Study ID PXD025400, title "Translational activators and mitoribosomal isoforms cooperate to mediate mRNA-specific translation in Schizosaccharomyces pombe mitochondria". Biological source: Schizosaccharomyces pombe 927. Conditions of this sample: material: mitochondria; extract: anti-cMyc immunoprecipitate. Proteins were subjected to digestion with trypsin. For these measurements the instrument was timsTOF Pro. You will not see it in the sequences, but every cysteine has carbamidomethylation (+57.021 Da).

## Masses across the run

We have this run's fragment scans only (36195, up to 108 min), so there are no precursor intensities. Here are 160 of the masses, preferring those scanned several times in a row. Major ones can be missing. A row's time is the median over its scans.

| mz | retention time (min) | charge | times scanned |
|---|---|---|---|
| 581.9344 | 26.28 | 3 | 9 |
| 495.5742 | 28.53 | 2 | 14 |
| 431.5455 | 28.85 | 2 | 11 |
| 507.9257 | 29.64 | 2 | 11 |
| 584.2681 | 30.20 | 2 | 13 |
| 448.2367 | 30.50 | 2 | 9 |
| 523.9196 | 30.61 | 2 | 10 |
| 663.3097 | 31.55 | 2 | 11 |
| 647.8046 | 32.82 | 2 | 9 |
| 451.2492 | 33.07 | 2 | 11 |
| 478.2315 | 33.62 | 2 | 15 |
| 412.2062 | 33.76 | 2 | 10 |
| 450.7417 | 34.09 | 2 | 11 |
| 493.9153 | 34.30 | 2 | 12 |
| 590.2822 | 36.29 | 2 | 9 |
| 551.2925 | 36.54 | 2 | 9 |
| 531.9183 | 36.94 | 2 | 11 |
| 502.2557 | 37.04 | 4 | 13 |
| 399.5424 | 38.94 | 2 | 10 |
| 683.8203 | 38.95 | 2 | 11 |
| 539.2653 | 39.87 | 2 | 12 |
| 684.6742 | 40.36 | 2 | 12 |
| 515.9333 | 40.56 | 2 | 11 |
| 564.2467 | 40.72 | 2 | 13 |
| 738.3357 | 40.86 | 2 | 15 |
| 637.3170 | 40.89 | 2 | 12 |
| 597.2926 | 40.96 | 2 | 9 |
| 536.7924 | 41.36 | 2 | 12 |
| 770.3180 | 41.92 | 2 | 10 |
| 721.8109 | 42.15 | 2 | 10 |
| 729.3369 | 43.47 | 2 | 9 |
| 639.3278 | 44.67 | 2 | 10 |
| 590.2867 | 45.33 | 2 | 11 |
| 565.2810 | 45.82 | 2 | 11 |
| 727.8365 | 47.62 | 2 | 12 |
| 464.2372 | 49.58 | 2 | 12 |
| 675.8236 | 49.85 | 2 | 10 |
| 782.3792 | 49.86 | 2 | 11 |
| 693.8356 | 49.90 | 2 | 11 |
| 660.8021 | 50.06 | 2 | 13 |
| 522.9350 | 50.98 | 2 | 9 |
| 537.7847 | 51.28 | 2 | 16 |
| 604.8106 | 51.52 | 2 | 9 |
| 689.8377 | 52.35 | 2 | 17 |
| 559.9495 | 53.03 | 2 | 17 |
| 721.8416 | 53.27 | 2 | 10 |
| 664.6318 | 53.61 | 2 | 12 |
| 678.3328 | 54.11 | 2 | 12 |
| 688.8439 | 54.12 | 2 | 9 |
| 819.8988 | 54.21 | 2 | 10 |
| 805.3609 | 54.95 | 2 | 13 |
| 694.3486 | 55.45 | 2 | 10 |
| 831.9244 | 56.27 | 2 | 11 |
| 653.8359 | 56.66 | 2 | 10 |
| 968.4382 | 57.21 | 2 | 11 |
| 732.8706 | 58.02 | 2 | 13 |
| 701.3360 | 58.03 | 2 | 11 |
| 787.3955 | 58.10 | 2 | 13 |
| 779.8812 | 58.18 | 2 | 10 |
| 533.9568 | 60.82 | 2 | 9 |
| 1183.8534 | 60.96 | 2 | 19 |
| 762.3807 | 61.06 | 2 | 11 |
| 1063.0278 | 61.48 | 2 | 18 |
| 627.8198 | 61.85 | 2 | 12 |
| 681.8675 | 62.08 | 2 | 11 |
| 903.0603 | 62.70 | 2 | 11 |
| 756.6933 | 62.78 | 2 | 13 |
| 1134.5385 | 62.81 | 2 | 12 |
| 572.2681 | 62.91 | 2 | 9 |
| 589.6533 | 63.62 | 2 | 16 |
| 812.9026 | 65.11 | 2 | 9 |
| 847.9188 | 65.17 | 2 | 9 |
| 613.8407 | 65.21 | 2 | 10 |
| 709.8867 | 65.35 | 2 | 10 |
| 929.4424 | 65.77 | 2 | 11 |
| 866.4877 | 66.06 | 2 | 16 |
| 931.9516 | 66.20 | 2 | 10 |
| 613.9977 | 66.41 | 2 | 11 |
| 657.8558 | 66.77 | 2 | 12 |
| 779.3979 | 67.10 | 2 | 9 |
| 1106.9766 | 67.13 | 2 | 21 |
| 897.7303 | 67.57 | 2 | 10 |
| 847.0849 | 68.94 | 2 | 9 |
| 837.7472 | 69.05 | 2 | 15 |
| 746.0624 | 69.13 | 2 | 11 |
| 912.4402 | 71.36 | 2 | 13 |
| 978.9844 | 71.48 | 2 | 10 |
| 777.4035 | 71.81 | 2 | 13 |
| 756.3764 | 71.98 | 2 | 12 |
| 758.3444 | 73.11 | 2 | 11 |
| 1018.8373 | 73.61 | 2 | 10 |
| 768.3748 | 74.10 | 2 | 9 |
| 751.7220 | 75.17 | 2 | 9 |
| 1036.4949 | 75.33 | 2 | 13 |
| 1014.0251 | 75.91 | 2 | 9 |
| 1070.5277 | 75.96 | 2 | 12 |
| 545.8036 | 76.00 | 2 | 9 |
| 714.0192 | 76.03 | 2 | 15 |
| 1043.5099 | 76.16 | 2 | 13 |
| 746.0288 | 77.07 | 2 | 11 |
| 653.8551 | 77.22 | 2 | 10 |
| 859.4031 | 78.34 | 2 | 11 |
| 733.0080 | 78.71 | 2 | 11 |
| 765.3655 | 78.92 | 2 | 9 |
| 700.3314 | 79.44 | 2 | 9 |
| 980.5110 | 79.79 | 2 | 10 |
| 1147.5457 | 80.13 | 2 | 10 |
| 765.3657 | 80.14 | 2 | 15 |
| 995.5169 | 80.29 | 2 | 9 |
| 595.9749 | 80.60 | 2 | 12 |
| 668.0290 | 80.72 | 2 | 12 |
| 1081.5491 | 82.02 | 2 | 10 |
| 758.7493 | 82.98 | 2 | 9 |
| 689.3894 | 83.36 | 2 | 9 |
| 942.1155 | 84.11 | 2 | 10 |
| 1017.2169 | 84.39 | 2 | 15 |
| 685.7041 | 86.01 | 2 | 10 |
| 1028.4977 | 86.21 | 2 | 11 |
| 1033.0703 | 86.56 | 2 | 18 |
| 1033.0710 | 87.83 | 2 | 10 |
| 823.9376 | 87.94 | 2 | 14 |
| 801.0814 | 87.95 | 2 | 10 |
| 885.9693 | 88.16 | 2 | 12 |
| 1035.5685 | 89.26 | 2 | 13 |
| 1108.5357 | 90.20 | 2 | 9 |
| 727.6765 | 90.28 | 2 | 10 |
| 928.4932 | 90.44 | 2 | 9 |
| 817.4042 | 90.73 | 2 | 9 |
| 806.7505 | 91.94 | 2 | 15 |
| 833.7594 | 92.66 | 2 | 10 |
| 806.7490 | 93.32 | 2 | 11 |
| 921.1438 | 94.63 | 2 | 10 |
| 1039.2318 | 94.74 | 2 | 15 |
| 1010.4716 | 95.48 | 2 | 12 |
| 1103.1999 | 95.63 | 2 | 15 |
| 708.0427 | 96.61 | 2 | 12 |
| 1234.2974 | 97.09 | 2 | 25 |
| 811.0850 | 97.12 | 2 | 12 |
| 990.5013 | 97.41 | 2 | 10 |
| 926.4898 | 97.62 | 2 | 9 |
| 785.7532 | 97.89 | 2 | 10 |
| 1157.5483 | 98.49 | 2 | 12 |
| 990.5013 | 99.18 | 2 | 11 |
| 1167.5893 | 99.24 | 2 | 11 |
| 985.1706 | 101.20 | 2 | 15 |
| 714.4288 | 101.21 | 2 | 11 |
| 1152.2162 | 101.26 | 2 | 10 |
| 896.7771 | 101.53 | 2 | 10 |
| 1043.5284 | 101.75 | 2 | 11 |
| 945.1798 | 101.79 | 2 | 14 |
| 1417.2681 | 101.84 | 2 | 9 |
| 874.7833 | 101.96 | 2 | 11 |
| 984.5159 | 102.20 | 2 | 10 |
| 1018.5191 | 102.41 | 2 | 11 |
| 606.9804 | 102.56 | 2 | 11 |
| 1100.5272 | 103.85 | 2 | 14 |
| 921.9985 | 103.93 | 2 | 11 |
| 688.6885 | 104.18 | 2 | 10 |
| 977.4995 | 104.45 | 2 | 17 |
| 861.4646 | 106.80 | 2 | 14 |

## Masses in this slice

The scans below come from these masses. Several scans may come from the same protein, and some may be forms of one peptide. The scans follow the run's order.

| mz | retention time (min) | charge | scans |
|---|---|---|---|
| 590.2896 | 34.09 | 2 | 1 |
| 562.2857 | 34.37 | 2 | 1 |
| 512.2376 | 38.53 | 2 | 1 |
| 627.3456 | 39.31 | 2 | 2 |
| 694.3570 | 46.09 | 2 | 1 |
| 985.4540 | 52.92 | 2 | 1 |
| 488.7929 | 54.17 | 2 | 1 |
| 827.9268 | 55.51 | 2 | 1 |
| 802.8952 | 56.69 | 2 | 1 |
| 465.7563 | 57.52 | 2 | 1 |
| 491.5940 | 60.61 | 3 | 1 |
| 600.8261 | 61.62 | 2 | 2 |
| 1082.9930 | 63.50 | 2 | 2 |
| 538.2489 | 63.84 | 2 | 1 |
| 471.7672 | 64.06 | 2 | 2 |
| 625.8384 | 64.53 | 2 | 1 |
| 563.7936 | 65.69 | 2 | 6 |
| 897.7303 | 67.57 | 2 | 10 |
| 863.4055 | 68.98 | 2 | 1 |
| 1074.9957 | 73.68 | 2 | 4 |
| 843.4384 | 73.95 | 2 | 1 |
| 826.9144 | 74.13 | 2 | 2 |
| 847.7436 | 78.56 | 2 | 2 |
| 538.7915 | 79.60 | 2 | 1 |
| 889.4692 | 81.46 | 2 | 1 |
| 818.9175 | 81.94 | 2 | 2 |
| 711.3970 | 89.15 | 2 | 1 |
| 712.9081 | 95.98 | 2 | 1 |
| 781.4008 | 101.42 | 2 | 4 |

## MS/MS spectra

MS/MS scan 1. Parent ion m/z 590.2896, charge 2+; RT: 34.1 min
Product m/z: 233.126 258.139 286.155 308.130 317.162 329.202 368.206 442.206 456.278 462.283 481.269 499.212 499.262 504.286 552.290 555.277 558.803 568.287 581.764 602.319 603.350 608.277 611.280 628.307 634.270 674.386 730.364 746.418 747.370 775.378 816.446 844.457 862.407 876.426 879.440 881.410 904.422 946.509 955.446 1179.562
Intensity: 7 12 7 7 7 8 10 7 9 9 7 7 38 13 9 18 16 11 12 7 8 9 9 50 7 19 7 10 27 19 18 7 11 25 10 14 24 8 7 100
Peak annotations: 499.262 [b4], 628.307 [b5 +E], 775.378 [b6 +F], 904.422 [b7 +E], 611.280 [b5-NH3], 876.426 [a7], 581.764 [precursor-NH3++], 1179.562 [precursor]
Assignment: RINDEFEEK [95%]
From: Small ribosomal subunit protein mS45 (bot1, O60096)

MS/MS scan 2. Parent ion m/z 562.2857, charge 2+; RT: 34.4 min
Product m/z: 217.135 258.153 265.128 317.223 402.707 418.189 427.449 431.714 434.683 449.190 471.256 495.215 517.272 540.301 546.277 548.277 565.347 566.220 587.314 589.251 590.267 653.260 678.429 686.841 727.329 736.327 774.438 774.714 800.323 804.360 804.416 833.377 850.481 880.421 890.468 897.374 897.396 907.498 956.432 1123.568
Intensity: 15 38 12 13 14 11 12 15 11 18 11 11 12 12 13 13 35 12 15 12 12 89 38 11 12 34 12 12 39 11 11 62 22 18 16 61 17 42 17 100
Peak annotations: 565.347 [y4], 678.429 [y5 +I], 850.481 [y7 +GD], 907.498 [y8 +G], 890.468 [y8-NH3], 1123.568 [precursor]
Assignment: DTGGDIYVKR [90%]
From: Small ribosomal subunit protein mS45 (bot1, O60096)
Probable second peptide in the scan: KVPFSEDM(+15.99)R, 2+, precursor 562.77. Ions: 566.220 [y4], 653.260 [y5], 800.323 [y6], 897.374 [y7]

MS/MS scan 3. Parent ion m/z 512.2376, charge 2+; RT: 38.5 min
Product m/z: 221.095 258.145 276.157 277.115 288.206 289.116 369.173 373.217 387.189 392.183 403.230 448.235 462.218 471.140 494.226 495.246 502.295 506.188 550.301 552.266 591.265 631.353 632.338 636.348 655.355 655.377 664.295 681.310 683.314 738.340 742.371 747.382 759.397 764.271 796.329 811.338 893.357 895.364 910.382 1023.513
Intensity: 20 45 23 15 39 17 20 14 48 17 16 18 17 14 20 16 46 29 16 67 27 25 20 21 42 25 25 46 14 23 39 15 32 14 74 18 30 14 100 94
Peak annotations: 276.157 [y2 +EK], 552.266 [y4 +FE], 681.310 [y5 +E], 796.329 [y6 +D], 910.382 [y7 +N], 258.145 [y2-H2O], 387.189 [y3-H2O], 893.357 [y7-NH3], 506.188 [NDEF internal]
Assignment: INDEFEEK [99%]
From: Small ribosomal subunit protein mS45 (bot1, O60096)

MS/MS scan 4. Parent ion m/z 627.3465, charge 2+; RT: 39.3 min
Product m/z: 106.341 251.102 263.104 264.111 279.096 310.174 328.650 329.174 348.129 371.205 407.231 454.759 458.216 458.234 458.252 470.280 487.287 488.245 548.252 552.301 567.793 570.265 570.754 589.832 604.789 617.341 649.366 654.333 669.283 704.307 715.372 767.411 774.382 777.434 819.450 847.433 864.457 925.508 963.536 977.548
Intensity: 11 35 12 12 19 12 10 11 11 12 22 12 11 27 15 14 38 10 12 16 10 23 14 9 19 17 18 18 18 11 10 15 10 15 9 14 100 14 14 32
Peak annotations: 487.287 [y5], 925.508 [y9], 654.333 [b6], 767.411 [b7 +L], 864.457 [b8 +P], 963.536 [b9 +V], 847.433 [b8-NH3]
Assignment: SQLSHTLPVGSK [90%]
From: Protein rgg8 (rgg8, O14106)

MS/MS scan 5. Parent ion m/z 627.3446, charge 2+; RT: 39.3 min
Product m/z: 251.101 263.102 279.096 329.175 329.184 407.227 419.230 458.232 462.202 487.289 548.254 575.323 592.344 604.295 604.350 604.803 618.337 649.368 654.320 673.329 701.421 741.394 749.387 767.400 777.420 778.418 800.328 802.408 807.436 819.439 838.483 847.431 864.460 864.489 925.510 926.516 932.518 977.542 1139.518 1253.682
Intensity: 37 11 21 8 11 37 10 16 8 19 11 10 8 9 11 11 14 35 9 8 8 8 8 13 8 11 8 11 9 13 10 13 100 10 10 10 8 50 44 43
The same precursor as scan 4 and at about the same time. The peaks in common include scan 4's b6, b7, b8, y5 and y9.
Peak annotations: 487.289 [y5], 701.421 [y7 +TL], 838.483 [y8 +H], 925.510 [y9 +S], 329.184 [b3 +SQL], 654.320 [b6 +SHT], 767.400 [b7 +L], 864.460 [b8 +P], 575.323 [y11-NH3++], 749.387 [b7-H2O], 847.431 [b8-NH3], 618.337 [precursor-H2O++], 1253.682 [precursor], 926.516 [y9 isotope]
Assignment: SQLSHTLPVGSK [98%]
From: Protein rgg8 (rgg8, O14106)

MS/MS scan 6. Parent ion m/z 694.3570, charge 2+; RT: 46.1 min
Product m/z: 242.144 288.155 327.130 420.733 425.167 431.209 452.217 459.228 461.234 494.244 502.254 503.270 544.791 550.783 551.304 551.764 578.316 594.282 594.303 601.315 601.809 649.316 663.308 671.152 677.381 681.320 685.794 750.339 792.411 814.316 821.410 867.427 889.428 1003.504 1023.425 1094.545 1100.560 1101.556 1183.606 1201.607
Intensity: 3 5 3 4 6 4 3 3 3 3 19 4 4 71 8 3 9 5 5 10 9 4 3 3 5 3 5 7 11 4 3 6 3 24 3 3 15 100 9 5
Peak annotations: 578.316 [y6], 677.381 [y7 +V], 792.411 [y8 +D], 1003.504 [y10 +PN], 502.254 [y10++], 1100.560 [y11 +P], 550.783 [y11++], 1201.607 [y12 +T], 288.155 [b3 +SVT], 889.428 [y9-NH3], 1183.606 [y12-H2O], 327.130 [PND internal]
Assignment: SVTPPNDVASSVSK [90%]
From: Small ribosomal subunit protein mS45 (bot1, O60096)

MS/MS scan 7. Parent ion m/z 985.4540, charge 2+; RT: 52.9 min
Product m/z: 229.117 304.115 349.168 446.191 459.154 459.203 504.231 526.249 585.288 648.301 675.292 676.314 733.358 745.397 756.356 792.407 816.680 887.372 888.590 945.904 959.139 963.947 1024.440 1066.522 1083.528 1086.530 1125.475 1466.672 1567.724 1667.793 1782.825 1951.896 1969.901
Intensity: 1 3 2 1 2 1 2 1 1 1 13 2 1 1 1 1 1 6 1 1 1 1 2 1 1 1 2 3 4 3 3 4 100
Peak annotations: 349.168 [y3 +SDK], 675.292 [y6 +PND], 887.372 [y8 +PD], 1024.440 [y9 +H], 1125.475 [y10 +T], 1466.672 [y13 +VEL], 1567.724 [y14 +T], 304.115 [b3 +TSD], 504.231 [b5 +VT], 1083.528 [b10], 648.301 [b12++ +PD], 446.191 [y4-H2O], 585.288 [b6-H2O], 1969.901 [precursor]
Assignment: TSDVTVELTHPDPNDSDK [90%]
From: Elongation factor Tu, mitochondrial (tuf1, Q9Y700)

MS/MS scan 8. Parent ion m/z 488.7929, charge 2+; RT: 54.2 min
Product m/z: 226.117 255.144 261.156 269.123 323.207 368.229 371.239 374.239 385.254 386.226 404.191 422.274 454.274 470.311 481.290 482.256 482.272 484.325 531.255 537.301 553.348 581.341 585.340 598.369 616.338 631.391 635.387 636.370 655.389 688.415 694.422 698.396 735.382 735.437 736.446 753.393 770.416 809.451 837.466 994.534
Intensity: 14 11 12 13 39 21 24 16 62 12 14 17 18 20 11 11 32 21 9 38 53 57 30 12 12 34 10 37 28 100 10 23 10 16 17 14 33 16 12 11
Peak annotations: 261.156 [y2 +NK], 374.239 [y3 +I], 537.301 [y4 +Y], 636.370 [y5 +V], 735.437 [y6 +V], 323.207 [b3-H2O], 422.274 [b4-H2O], 585.340 [b5-H2O]
Assignment: QIVVYINK [99%]
From: Elongation factor Tu, mitochondrial (tuf1, Q9Y700)

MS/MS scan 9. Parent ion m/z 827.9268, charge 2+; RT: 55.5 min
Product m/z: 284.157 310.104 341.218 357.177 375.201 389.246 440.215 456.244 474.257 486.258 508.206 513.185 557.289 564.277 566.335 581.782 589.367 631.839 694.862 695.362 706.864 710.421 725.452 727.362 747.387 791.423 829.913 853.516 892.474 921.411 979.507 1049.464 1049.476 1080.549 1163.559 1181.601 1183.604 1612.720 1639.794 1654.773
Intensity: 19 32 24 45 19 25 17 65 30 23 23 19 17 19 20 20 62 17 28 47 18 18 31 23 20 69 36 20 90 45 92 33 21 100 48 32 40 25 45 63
Peak annotations: 589.367 [y5], 791.423 [y7 +SD], 892.474 [y8 +T], 979.507 [y9 +S], 1080.549 [y10 +T], 1181.601 [y11 +T], 474.257 [b5], 631.839 [y12-H2O++], 357.177 [b4-H2O], 456.244 [b5-H2O], 557.289 [b6-H2O]
Assignment: ATTTVTTSTSDSITLR [90%]
From: TRP-like ion channel pkd2 (pkd2, Q09917)

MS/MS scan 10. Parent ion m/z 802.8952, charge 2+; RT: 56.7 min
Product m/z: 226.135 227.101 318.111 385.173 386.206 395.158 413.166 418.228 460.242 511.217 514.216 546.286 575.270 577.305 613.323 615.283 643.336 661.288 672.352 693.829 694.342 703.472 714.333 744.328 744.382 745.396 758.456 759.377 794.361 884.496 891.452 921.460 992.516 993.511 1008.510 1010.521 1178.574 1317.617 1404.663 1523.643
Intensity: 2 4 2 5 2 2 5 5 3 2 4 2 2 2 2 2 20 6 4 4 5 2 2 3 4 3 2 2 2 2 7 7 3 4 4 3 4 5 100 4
Peak annotations: 418.228 [y4], 546.286 [y5 +Q], 643.336 [y6 +P], 744.382 [y7 +T], 891.452 [y8 +F], 992.516 [y9 +T], 1178.574 [y11 +GE], 1404.663 [y13 +PE], 759.377 [y14++ +L], 714.333 [b7], 693.829 [y13-H2O++], 227.101 [PE internal], 413.166 [PEGE internal], 514.216 [PEGET internal]
Assignment: SLPEGETFTPQEAAK [99%]
From: Small ribosomal subunit protein mS45 (bot1, O60096)

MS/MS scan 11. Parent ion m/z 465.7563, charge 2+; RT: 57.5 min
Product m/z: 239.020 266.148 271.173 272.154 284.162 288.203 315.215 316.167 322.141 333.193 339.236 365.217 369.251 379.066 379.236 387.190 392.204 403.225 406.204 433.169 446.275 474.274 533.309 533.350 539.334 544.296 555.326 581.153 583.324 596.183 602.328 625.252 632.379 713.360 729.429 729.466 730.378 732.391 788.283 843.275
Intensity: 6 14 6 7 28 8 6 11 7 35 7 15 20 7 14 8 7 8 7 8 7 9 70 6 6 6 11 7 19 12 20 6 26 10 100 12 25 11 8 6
Peak annotations: 333.193 [y2 +WK], 446.275 [y3 +L], 533.309 [y4 +S], 632.379 [y5 +V], 729.429 [y6 +P], 365.217 [y6++], 316.167 [y2-NH3], 266.148 [PVS-H2O internal], 284.162 [PVS internal], 583.324 [PVSLW internal]
Assignment: SNPVSLWK [99%]
From: Small ribosomal subunit protein mS45 (bot1, O60096)

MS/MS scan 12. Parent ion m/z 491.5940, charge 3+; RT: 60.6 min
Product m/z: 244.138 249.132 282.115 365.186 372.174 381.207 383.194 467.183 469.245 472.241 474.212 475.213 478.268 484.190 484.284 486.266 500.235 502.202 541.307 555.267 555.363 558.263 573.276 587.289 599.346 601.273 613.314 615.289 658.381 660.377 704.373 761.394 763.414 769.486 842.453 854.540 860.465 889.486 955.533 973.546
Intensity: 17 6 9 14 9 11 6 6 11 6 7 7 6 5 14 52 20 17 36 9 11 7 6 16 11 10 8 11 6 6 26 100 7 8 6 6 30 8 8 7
Peak annotations: 484.284 [y4], 541.307 [y5 +G], 704.373 [y6 +Y], 761.394 [y7 +G], 381.207 [y7++], 860.465 [y8 +V], 973.546 [y9 +I], 500.235 [b5], 613.314 [b6 +I], 842.453 [y8-H2O], 955.533 [y9-H2O], 478.268 [y9-H2O++], 472.241 [a5], 372.174 [EIE internal]
Assignment: GAEIEIVGYGSHLK [90%]
From: Elongation factor Tu, mitochondrial (tuf1, Q9Y700)

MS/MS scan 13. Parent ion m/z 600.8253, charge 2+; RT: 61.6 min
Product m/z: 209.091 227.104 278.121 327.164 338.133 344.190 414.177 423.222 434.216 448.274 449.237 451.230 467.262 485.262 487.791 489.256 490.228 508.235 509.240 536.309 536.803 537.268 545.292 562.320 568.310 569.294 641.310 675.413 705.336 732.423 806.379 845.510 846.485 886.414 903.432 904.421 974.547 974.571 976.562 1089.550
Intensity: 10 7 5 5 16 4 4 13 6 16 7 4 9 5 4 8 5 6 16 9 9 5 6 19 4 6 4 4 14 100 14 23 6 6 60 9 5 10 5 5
Peak annotations: 448.274 [y4], 562.320 [y5 +N], 675.413 [y6 +L], 732.423 [y7 +G], 845.510 [y8 +I], 974.547 [y9 +E], 536.309 [y10++ +P], 227.104 [b2 +EP], 545.292 [y5-NH3], 209.091 [b2-H2O], 338.133 [b3-H2O], 508.235 [b5-H2O]
Assignment: EPEIGLNSITK [99%]
From: Elongation factor Tu, mitochondrial (tuf1, Q9Y700)
Probable second peptide in the scan: LSVPTSEWQR, 2+, precursor 601.81. Ions: 489.256 [y3], 705.336 [y5], 806.379 [y6], 903.432 [y7]

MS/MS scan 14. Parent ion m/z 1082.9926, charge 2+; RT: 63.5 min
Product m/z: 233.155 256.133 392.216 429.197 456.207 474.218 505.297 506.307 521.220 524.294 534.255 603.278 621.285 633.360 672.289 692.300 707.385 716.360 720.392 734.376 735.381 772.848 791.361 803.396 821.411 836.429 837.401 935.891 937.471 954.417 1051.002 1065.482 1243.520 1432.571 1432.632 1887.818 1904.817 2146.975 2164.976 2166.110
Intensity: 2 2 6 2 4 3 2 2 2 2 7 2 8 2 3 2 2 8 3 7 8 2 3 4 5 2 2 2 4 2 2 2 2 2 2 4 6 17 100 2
Peak annotations: 392.216 [y4], 505.297 [y5 +L], 633.360 [y6 +Q], 720.392 [y7 +S], 1243.520 [y11], 772.848 [y14++ +LST], 1904.817 [y18], 534.255 [b5], 621.285 [b6 +S], 734.376 [b7 +L], 821.411 [b8 +S], 1065.482 [y10-H2O], 1887.818 [y18-NH3], 603.278 [b6-H2O], 716.360 [b7-H2O], 803.396 [b8-H2O], 2164.976 [precursor]
Assignment: FISADSLSTCM(+15.99)TDSQLSASK [99%]
From: TRP-like ion channel pkd2 (pkd2, Q09917)

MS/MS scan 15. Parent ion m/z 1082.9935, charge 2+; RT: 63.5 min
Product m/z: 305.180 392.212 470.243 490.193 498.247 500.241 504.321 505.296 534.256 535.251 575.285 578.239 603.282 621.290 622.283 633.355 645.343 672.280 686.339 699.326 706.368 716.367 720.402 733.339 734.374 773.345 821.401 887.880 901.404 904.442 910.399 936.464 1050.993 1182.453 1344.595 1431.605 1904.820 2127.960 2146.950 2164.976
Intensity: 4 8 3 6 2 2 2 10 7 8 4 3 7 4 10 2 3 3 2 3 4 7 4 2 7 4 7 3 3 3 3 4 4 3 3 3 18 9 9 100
The same precursor as scan 14 and at about the same time. The peaks in common include that scan's b6, b7, b8, y4, y5, y6, y7 and y18.
Peak annotations: 305.180 [y3 +ASK], 392.212 [y4 +S], 505.296 [y5 +L], 633.355 [y6 +Q], 720.402 [y7 +S], 936.464 [y9 +TD], 1344.595 [y12 +TCM(+15.99)], 1431.605 [y13 +S], 1904.820 [y18], 534.256 [b5], 621.290 [b6 +S], 734.374 [b7 +L], 821.401 [b8 +S], 603.282 [b6-H2O], 716.367 [b7-H2O], 904.442 [b9-H2O], 1050.993 [precursor-CH4SO++], 2164.976 [precursor]
Assignment: FISADSLSTCM(+15.99)TDSQLSASK [99%]
From: TRP-like ion channel pkd2 (pkd2, Q09917)

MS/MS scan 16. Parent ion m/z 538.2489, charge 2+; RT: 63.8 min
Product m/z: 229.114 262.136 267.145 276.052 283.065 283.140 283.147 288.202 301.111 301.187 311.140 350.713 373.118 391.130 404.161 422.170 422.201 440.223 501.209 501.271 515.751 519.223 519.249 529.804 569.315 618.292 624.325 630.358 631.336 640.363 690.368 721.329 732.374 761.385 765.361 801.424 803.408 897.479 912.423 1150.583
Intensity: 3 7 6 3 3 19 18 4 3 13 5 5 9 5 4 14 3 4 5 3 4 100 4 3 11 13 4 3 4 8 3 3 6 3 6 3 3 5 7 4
Peak annotations: 262.136 [y2 +DK], 422.170 [y3 +C], 519.223 [y4 +P], 618.292 [y5 +V], 765.361 [y6 +F], 912.423 [y7 +F], 311.140 [b2 +YF], 404.161 [y3-H2O], 501.209 [y4-H2O], 283.147 [a2], 373.118 [PCD internal]
Assignment: YFFVPCDK [99%]
From: Protein rgg8 (rgg8, O14106)

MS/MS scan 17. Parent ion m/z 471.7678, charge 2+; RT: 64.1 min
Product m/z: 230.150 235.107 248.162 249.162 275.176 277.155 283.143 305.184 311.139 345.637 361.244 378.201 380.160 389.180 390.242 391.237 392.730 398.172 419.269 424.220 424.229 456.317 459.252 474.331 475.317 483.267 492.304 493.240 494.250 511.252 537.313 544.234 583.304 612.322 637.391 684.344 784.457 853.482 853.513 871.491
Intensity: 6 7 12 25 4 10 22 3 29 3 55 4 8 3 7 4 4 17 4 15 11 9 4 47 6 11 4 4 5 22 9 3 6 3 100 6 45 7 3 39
Peak annotations: 248.162 [y2 +TK], 361.244 [y3 +L], 474.331 [y4 +I], 637.391 [y5 +Y], 784.457 [y6 +F], 392.730 [y6++], 871.491 [y7 +S], 230.150 [y2-H2O], 456.317 [y4-H2O], 853.482 [y7-H2O], 235.107 [SF internal], 249.162 [YI-CO internal], 277.155 [YI internal], 283.143 [FY-CO internal], 311.139 [FY internal], 380.160 [SFY-H2O internal], 398.172 [SFY internal], 424.220 [FYI internal], 511.252 [SFYI internal]
Assignment: ASFYILTK [99%]
From: Elongation factor Tu, mitochondrial (tuf1, Q9Y700)

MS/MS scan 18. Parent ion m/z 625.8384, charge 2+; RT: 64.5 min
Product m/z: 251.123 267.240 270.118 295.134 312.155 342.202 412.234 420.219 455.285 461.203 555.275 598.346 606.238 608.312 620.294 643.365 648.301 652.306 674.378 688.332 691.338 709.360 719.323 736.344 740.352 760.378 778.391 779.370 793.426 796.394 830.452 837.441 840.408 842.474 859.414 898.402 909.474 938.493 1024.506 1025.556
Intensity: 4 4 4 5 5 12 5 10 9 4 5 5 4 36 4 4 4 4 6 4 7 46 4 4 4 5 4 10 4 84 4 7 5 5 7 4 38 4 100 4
Peak annotations: 608.312 [y5], 709.360 [y6 +T], 796.394 [y7 +S], 909.474 [y8 +L], 1024.506 [y9 +D], 342.202 [b3 +LID], 455.285 [b4 +L], 643.365 [b6 +ST], 420.219 [y3-NH3], 779.370 [y7-NH3]
Assignment: LIDLSTGNVYR [99%]
From: Small ribosomal subunit protein mS45 (bot1, O60096)

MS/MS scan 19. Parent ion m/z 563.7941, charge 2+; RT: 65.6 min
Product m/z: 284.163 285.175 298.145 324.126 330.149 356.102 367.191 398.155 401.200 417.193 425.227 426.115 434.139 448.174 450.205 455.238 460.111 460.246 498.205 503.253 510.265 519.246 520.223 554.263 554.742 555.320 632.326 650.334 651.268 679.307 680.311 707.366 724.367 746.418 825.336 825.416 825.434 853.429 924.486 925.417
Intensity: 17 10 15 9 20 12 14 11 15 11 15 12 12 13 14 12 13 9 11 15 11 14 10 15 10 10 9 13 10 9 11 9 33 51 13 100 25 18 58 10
Peak annotations: 425.227 [y3 +MFK], 554.263 [y4 +E], 724.367 [y6 +GI], 825.416 [y7 +T], 924.486 [y8 +V], 460.246 [b5], 284.163 [b3-H2O], 555.320 [b6-H2O], 401.200 [TGIE internal]
Assignment: TTVTGIEMFK [99%]
From: Elongation factor Tu, mitochondrial (tuf1, Q9Y700)

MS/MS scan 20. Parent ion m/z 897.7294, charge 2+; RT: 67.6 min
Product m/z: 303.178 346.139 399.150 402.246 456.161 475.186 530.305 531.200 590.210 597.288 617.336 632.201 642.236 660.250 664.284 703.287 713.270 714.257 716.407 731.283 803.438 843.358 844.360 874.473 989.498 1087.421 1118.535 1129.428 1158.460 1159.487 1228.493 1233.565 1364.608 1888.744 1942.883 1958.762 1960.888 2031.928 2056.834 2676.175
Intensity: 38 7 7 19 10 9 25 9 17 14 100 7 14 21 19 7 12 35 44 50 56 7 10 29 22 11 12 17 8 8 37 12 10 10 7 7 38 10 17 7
Peak annotations: none
Assignment: no peptide assigned

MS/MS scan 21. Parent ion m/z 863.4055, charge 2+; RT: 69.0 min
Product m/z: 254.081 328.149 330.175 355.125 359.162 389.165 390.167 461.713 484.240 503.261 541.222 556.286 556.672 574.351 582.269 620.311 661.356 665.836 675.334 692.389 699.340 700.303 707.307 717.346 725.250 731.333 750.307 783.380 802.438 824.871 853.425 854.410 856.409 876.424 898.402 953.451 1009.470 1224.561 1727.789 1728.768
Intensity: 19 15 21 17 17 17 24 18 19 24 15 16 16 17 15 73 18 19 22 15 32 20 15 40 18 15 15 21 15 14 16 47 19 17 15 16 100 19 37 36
Peak annotations: 620.311 [y5], 783.380 [y6 +Y], 1009.470 [y8 +PE], 1224.561 [y10 +NT], 389.165 [b4], 717.346 [b7 +LNT], 359.162 [y3-NH3], 484.240 [b5-H2O], 854.410 [precursor-H2O++], 328.149 [TPE internal], 390.167 [PEY internal]
Assignment: SSVDLNTPEYPFSNR [90%]
From: TRP-like ion channel pkd2 (pkd2, Q09917)

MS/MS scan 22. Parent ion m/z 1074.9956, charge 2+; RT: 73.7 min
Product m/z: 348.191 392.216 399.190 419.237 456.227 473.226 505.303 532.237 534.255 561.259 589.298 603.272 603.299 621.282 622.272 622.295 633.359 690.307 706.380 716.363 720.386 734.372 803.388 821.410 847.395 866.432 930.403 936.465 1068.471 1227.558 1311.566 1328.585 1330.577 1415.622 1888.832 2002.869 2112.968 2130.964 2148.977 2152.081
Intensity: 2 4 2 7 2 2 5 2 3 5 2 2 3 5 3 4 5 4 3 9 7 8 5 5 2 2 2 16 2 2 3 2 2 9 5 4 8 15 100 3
Compared with scan 14, the neutral mass is about 15.99 Da lighter. Shared peaks include scan 14's b5, b6, b7, b8, y4, y5, y6 and y7. Shifted by that mass: scan 14's y18 to 1888.832.
Peak annotations: 392.216 [y4], 505.303 [y5 +L], 633.359 [y6 +Q], 720.386 [y7 +S], 936.465 [y9 +TD], 1227.558 [y11 +CM], 1328.585 [y12 +T], 1415.622 [y13 +S], 1888.832 [y18], 348.191 [b3 +FIS], 419.237 [b4 +A], 534.255 [b5 +D], 621.282 [b6 +S], 734.372 [b7 +L], 821.410 [b8 +S], 2002.869 [b19], 1311.566 [y12-NH3], 603.272 [b6-H2O], 716.363 [b7-H2O], 803.388 [b8-H2O], 706.380 [a7], 2148.977 [precursor]
Assignment: FISADSLSTCMTDSQLSASK [99%]
From: TRP-like ion channel pkd2 (pkd2, Q09917)

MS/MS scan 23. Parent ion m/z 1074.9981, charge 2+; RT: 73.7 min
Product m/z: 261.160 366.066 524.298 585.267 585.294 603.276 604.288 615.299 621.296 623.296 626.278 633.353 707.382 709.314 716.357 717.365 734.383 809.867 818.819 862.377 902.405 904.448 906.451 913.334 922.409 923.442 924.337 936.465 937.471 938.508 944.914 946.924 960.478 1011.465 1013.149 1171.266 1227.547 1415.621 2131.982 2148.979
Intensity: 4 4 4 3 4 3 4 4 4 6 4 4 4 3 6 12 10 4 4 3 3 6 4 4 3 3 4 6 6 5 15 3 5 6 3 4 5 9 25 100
Same precursor as scan 22 and at about the same time. The peaks in common include scan 22's b6, b7, y6, y9, y11 and y13.
Peak annotations: 633.353 [y6], 936.465 [y9 +TDS], 1227.547 [y11 +CM], 1415.621 [y13 +ST], 944.914 [y18++], 261.160 [b2 +FI], 621.296 [b6], 734.383 [b7 +L], 603.276 [b6-H2O], 716.357 [b7-H2O], 904.448 [b9-H2O], 2148.979 [precursor], 937.471 [y9 isotope]
Assignment: FISADSLSTCMTDSQLSASK [90%]
From: TRP-like ion channel pkd2 (pkd2, Q09917)

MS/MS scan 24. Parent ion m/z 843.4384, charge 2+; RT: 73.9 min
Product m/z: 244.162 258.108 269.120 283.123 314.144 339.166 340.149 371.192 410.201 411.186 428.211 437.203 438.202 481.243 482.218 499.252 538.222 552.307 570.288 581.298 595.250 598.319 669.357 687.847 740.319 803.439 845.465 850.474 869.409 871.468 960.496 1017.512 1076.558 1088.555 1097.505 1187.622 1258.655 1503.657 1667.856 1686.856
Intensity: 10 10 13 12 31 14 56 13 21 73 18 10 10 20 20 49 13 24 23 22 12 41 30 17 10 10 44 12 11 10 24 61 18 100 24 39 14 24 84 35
Peak annotations: 845.465 [y7], 960.496 [y8 +D], 1017.512 [y9 +G], 1088.555 [y10 +A], 1187.622 [y11 +V], 1258.655 [y12 +A], 428.211 [b4], 499.252 [b5 +A], 598.319 [b6 +V], 669.357 [b7 +A], 339.166 [b3-H2O], 340.149 [b3-NH3], 410.201 [b4-H2O], 411.186 [b4-NH3], 481.243 [b5-H2O], 482.218 [b5-NH3], 581.298 [b6-NH3], 258.108 [DAA internal], 371.192 [LDAA internal]
Assignment: QLDAAVAGDNCGLLLR [90%]
From: Elongation factor Tu, mitochondrial (tuf1, Q9Y700)

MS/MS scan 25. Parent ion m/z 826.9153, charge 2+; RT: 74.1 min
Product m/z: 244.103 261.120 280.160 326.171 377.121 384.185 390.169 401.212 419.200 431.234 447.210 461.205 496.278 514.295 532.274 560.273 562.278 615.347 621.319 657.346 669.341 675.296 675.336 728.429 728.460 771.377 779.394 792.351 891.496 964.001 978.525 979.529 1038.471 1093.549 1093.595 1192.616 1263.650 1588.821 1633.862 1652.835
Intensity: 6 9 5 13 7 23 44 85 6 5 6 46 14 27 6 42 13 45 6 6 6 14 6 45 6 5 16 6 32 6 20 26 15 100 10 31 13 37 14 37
Peak annotations: 401.212 [y3 +PER], 514.295 [y4 +L], 615.347 [y5 +T], 728.429 [y6 +I], 891.496 [y7 +Y], 978.525 [y8 +S], 1093.549 [y9 +D], 1192.616 [y10 +V], 1263.650 [y11 +A], 390.169 [b3 +LM(+15.99)E], 461.205 [b4 +A], 560.273 [b5 +V], 675.296 [b6 +D], 1038.471 [b9 +SYI], 384.185 [y3-NH3], 496.278 [y4-H2O], 326.171 [b3-CH4SO], 532.274 [a5]
Assignment: LM(+15.99)EAVDSYITLPER [99%]
From: Elongation factor Tu, mitochondrial (tuf1, Q9Y700)

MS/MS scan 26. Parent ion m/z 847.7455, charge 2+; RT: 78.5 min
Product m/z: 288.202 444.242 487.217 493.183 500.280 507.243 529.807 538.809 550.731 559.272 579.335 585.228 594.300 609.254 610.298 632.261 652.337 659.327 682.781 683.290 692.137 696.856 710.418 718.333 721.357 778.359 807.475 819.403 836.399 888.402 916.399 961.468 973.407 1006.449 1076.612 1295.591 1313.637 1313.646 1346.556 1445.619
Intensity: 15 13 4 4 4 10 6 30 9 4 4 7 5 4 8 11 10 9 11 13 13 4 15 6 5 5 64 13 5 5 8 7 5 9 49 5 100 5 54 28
Peak annotations: none
Assignment: unknown

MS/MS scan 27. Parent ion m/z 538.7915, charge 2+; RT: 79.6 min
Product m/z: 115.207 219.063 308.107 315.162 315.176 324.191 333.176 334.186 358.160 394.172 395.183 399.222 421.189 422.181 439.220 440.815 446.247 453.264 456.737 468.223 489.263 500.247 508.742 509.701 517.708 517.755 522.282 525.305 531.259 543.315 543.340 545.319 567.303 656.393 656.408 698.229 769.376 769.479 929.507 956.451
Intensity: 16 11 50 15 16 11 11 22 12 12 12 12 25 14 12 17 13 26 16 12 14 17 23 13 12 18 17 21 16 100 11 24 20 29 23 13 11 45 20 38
Peak annotations: 333.176 [y3 +EGK], 543.315 [y5 +PL], 656.393 [y6 +L], 769.479 [y7 +L], 929.507 [y8 +C], 308.107 [b2 +FC], 421.189 [b3 +L], 315.162 [y3-H2O], 525.305 [y5-H2O]
Assignment: FCLLPLEGK [99%]
From: Protein rgg8 (rgg8, O14106)

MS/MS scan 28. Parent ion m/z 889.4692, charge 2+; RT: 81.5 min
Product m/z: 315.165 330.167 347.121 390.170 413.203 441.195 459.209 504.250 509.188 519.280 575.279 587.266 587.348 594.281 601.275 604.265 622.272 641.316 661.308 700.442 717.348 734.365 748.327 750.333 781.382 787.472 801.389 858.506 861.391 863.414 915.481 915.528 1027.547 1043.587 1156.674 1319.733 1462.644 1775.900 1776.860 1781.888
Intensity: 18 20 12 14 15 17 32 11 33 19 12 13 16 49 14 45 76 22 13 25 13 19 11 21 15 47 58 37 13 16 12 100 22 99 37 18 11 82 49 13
Peak annotations: 587.348 [y5], 700.442 [y6 +I], 787.472 [y7 +S], 858.506 [y8 +A], 915.528 [y9 +G], 1043.587 [y10 +Q], 1156.674 [y11 +L], 1319.733 [y12 +Y], 330.167 [b3 +ITD], 459.209 [b4 +E], 622.272 [b5 +Y], 863.414 [b7 +LQ], 441.195 [b4-H2O], 604.265 [b5-H2O], 717.348 [b6-H2O], 594.281 [a5], 509.188 [TDEY internal]
Assignment: ITDEYLQGASIEVLAR [99%]
From: Small ribosomal subunit protein mS45 (bot1, O60096)

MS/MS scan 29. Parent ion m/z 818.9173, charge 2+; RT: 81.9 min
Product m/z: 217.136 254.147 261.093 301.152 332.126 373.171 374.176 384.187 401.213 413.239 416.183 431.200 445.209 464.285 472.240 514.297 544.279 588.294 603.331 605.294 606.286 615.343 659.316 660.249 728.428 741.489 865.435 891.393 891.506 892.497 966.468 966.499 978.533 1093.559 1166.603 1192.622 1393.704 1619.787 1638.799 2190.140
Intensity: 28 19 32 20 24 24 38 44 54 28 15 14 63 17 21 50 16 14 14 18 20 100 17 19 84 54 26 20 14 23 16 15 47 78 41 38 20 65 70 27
Relative to scan 25, this peptide measures about 16.00 Da lighter. The peaks in common include scan 25's y3, y4, y5, y6, y7, y8, y9 and y10. Moved by the same mass: scan 25's b3 to 374.176, b4 to 445.209, b5 to 544.279, b6 to 659.316.
Peak annotations: 401.213 [y3 +PER], 514.297 [y4 +L], 615.343 [y5 +T], 728.428 [y6 +I], 891.506 [y7 +Y], 978.533 [y8 +S], 1093.559 [y9 +D], 1192.622 [y10 +V], 374.176 [b3 +LME], 445.209 [b4 +A], 544.279 [b5 +V], 659.316 [b6 +D], 384.187 [y3-NH3], 588.294 [y10-NH3++], 891.393 [b8-H2O], 217.136 [a2], 261.093 [ME internal], 332.126 [MEA internal], 373.171 [AVDS internal]
Assignment: LMEAVDSYITLPER [99%]
From: Elongation factor Tu, mitochondrial (tuf1, Q9Y700)

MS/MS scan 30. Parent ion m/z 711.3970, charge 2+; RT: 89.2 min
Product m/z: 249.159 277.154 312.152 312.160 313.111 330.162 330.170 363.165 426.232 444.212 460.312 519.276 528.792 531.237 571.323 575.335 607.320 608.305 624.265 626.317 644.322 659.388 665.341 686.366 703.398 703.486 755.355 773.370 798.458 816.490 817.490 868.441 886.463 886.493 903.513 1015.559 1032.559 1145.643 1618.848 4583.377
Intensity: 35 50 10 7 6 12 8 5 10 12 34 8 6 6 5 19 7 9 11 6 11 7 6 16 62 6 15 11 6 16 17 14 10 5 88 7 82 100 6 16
Peak annotations: 460.312 [y4], 575.335 [y5 +D], 703.398 [y6 +Q], 816.490 [y7 +L], 903.513 [y8 +S], 1032.559 [y9 +E], 1145.643 [y10 +L], 277.154 [b2 +YI], 519.276 [b4 +LE], 686.366 [y6-NH3], 798.458 [y7-H2O], 886.493 [y8-NH3], 249.159 [a2], 817.490 [y7 isotope]
Assignment: YILESLQDSLLK [99%]
From: Protein rgg8 (rgg8, O14106)

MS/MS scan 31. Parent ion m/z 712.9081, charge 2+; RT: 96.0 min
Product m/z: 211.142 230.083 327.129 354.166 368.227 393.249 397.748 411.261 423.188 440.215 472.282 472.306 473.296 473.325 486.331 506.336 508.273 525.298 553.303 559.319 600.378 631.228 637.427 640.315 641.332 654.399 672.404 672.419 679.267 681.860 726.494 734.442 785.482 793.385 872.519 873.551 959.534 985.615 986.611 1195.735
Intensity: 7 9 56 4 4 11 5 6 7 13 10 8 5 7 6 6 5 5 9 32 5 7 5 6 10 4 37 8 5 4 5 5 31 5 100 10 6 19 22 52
Peak annotations: 472.282 [y4], 559.319 [y5 +S], 672.404 [y6 +L], 785.482 [y7 +I], 393.249 [y7++], 872.519 [y8 +S], 985.615 [y9 +I], 1195.735 [y11 +PL], 327.129 [b3 +NDP], 440.215 [b4 +L], 553.303 [b5 +I], 368.227 [y3-NH3], 654.399 [y6-H2O], 423.188 [b4-NH3], 211.142 [PL internal], 411.261 [PLIS internal], 637.427 [PLISIL internal], 986.611 [y9 isotope]
Assignment: NDPLISILSSPLR [99%]
From: Protein rgg8 (rgg8, O14106)

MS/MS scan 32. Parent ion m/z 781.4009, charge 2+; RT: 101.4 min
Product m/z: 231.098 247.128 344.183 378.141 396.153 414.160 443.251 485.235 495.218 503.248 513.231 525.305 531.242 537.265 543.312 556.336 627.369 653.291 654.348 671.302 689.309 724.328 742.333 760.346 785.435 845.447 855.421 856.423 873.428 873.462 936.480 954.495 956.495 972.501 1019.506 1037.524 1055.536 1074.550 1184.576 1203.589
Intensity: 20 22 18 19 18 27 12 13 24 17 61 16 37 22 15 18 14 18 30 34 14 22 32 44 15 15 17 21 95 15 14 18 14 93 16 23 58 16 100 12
Peak annotations: 247.128 [y2 +LD], 531.242 [b6], 689.309 [b8 +GT], 760.346 [b9 +A], 873.428 [b10 +L], 972.501 [b11 +V], 414.160 [b5-H2O], 513.231 [b6-H2O], 671.302 [b8-H2O], 742.333 [b9-H2O], 855.421 [b10-H2O], 954.495 [b11-H2O], 1055.536 [b12-H2O], 1184.576 [b13-H2O], 503.248 [a6], 231.098 [TE internal], 344.183 [TEL internal], 443.251 [LVTE internal]
Assignment: EGGSTVGTALVTELLD [90%]
From: Elongation factor Tu, mitochondrial (tuf1, Q9Y700)

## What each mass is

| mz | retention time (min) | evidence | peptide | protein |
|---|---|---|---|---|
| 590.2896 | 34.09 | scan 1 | RINDEFEEK | bot1 |
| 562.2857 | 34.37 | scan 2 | DTGGDIYVKR | bot1 |
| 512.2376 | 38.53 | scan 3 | INDEFEEK | bot1 |
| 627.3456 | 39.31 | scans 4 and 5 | SQLSHTLPVGSK | rgg8 |
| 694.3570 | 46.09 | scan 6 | SVTPPNDVASSVSK | bot1 |
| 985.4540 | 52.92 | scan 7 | TSDVTVELTHPDPNDSDK | tuf1 |
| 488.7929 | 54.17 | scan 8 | QIVVYINK | tuf1 |
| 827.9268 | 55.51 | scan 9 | ATTTVTTSTSDSITLR | pkd2 |
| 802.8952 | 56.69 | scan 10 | SLPEGETFTPQEAAK | bot1 |
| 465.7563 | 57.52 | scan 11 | SNPVSLWK | bot1 |
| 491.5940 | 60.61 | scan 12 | GAEIEIVGYGSHLK | tuf1 |
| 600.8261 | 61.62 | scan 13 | EPEIGLNSITK | tuf1 |
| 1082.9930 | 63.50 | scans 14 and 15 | FISADSLSTCM(+15.99)TDSQLSASK | pkd2 |
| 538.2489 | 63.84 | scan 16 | YFFVPCDK | rgg8 |
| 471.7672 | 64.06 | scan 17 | ASFYILTK | tuf1 |
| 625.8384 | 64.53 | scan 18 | LIDLSTGNVYR | bot1 |
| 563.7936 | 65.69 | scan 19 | TTVTGIEMFK | tuf1 |
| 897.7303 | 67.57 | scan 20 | not assigned | - |
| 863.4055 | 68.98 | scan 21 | SSVDLNTPEYPFSNR | pkd2 |
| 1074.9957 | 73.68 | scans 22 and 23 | FISADSLSTCMTDSQLSASK | pkd2 |
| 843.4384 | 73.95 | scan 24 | QLDAAVAGDNCGLLLR | tuf1 |
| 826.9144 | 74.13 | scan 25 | LM(+15.99)EAVDSYITLPER | tuf1 |
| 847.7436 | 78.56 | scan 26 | not assigned | - |
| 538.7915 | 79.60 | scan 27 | FCLLPLEGK | rgg8 |
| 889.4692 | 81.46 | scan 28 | ITDEYLQGASIEVLAR | bot1 |
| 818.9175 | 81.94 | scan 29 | LMEAVDSYITLPER | tuf1 |
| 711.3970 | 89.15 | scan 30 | YILESLQDSLLK | rgg8 |
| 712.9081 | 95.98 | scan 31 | NDPLISILSSPLR | rgg8 |
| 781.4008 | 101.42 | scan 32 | EGGSTVGTALVTELLD | tuf1 |

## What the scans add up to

- Scans 1, 2, 3, 6, 10, 11, 18 and 28: 8 peptides of Small ribosomal subunit protein mS45 (bot1, O60096). These scans cover residues 66-79, 140-155, 172-180, 217-239, 289-299 and 301-310 of its 315 residues.
- Scans 4, 5, 16, 27, 30 and 31: 5 peptides of Protein rgg8 (rgg8, O14106). These scans cover residues 10-22, 50-58, 103-114 and 191-210 of its 234 residues.
- Scans 7, 8, 12, 13, 17, 19, 24, 25, 29 and 32: 9 peptides of Elongation factor Tu, mitochondrial (tuf1, Q9Y700). These scans cover residues 171-178, 223-247, 282-305, 307-322, 349-356, 377-394 and 424-439 of its 439 residues.
- Scans 9, 14, 15, 21, 22 and 23: 3 peptides of TRP-like ion channel pkd2 (pkd2, Q09917). These scans cover residues 27-46, 291-306 and 631-645 of its 710 residues.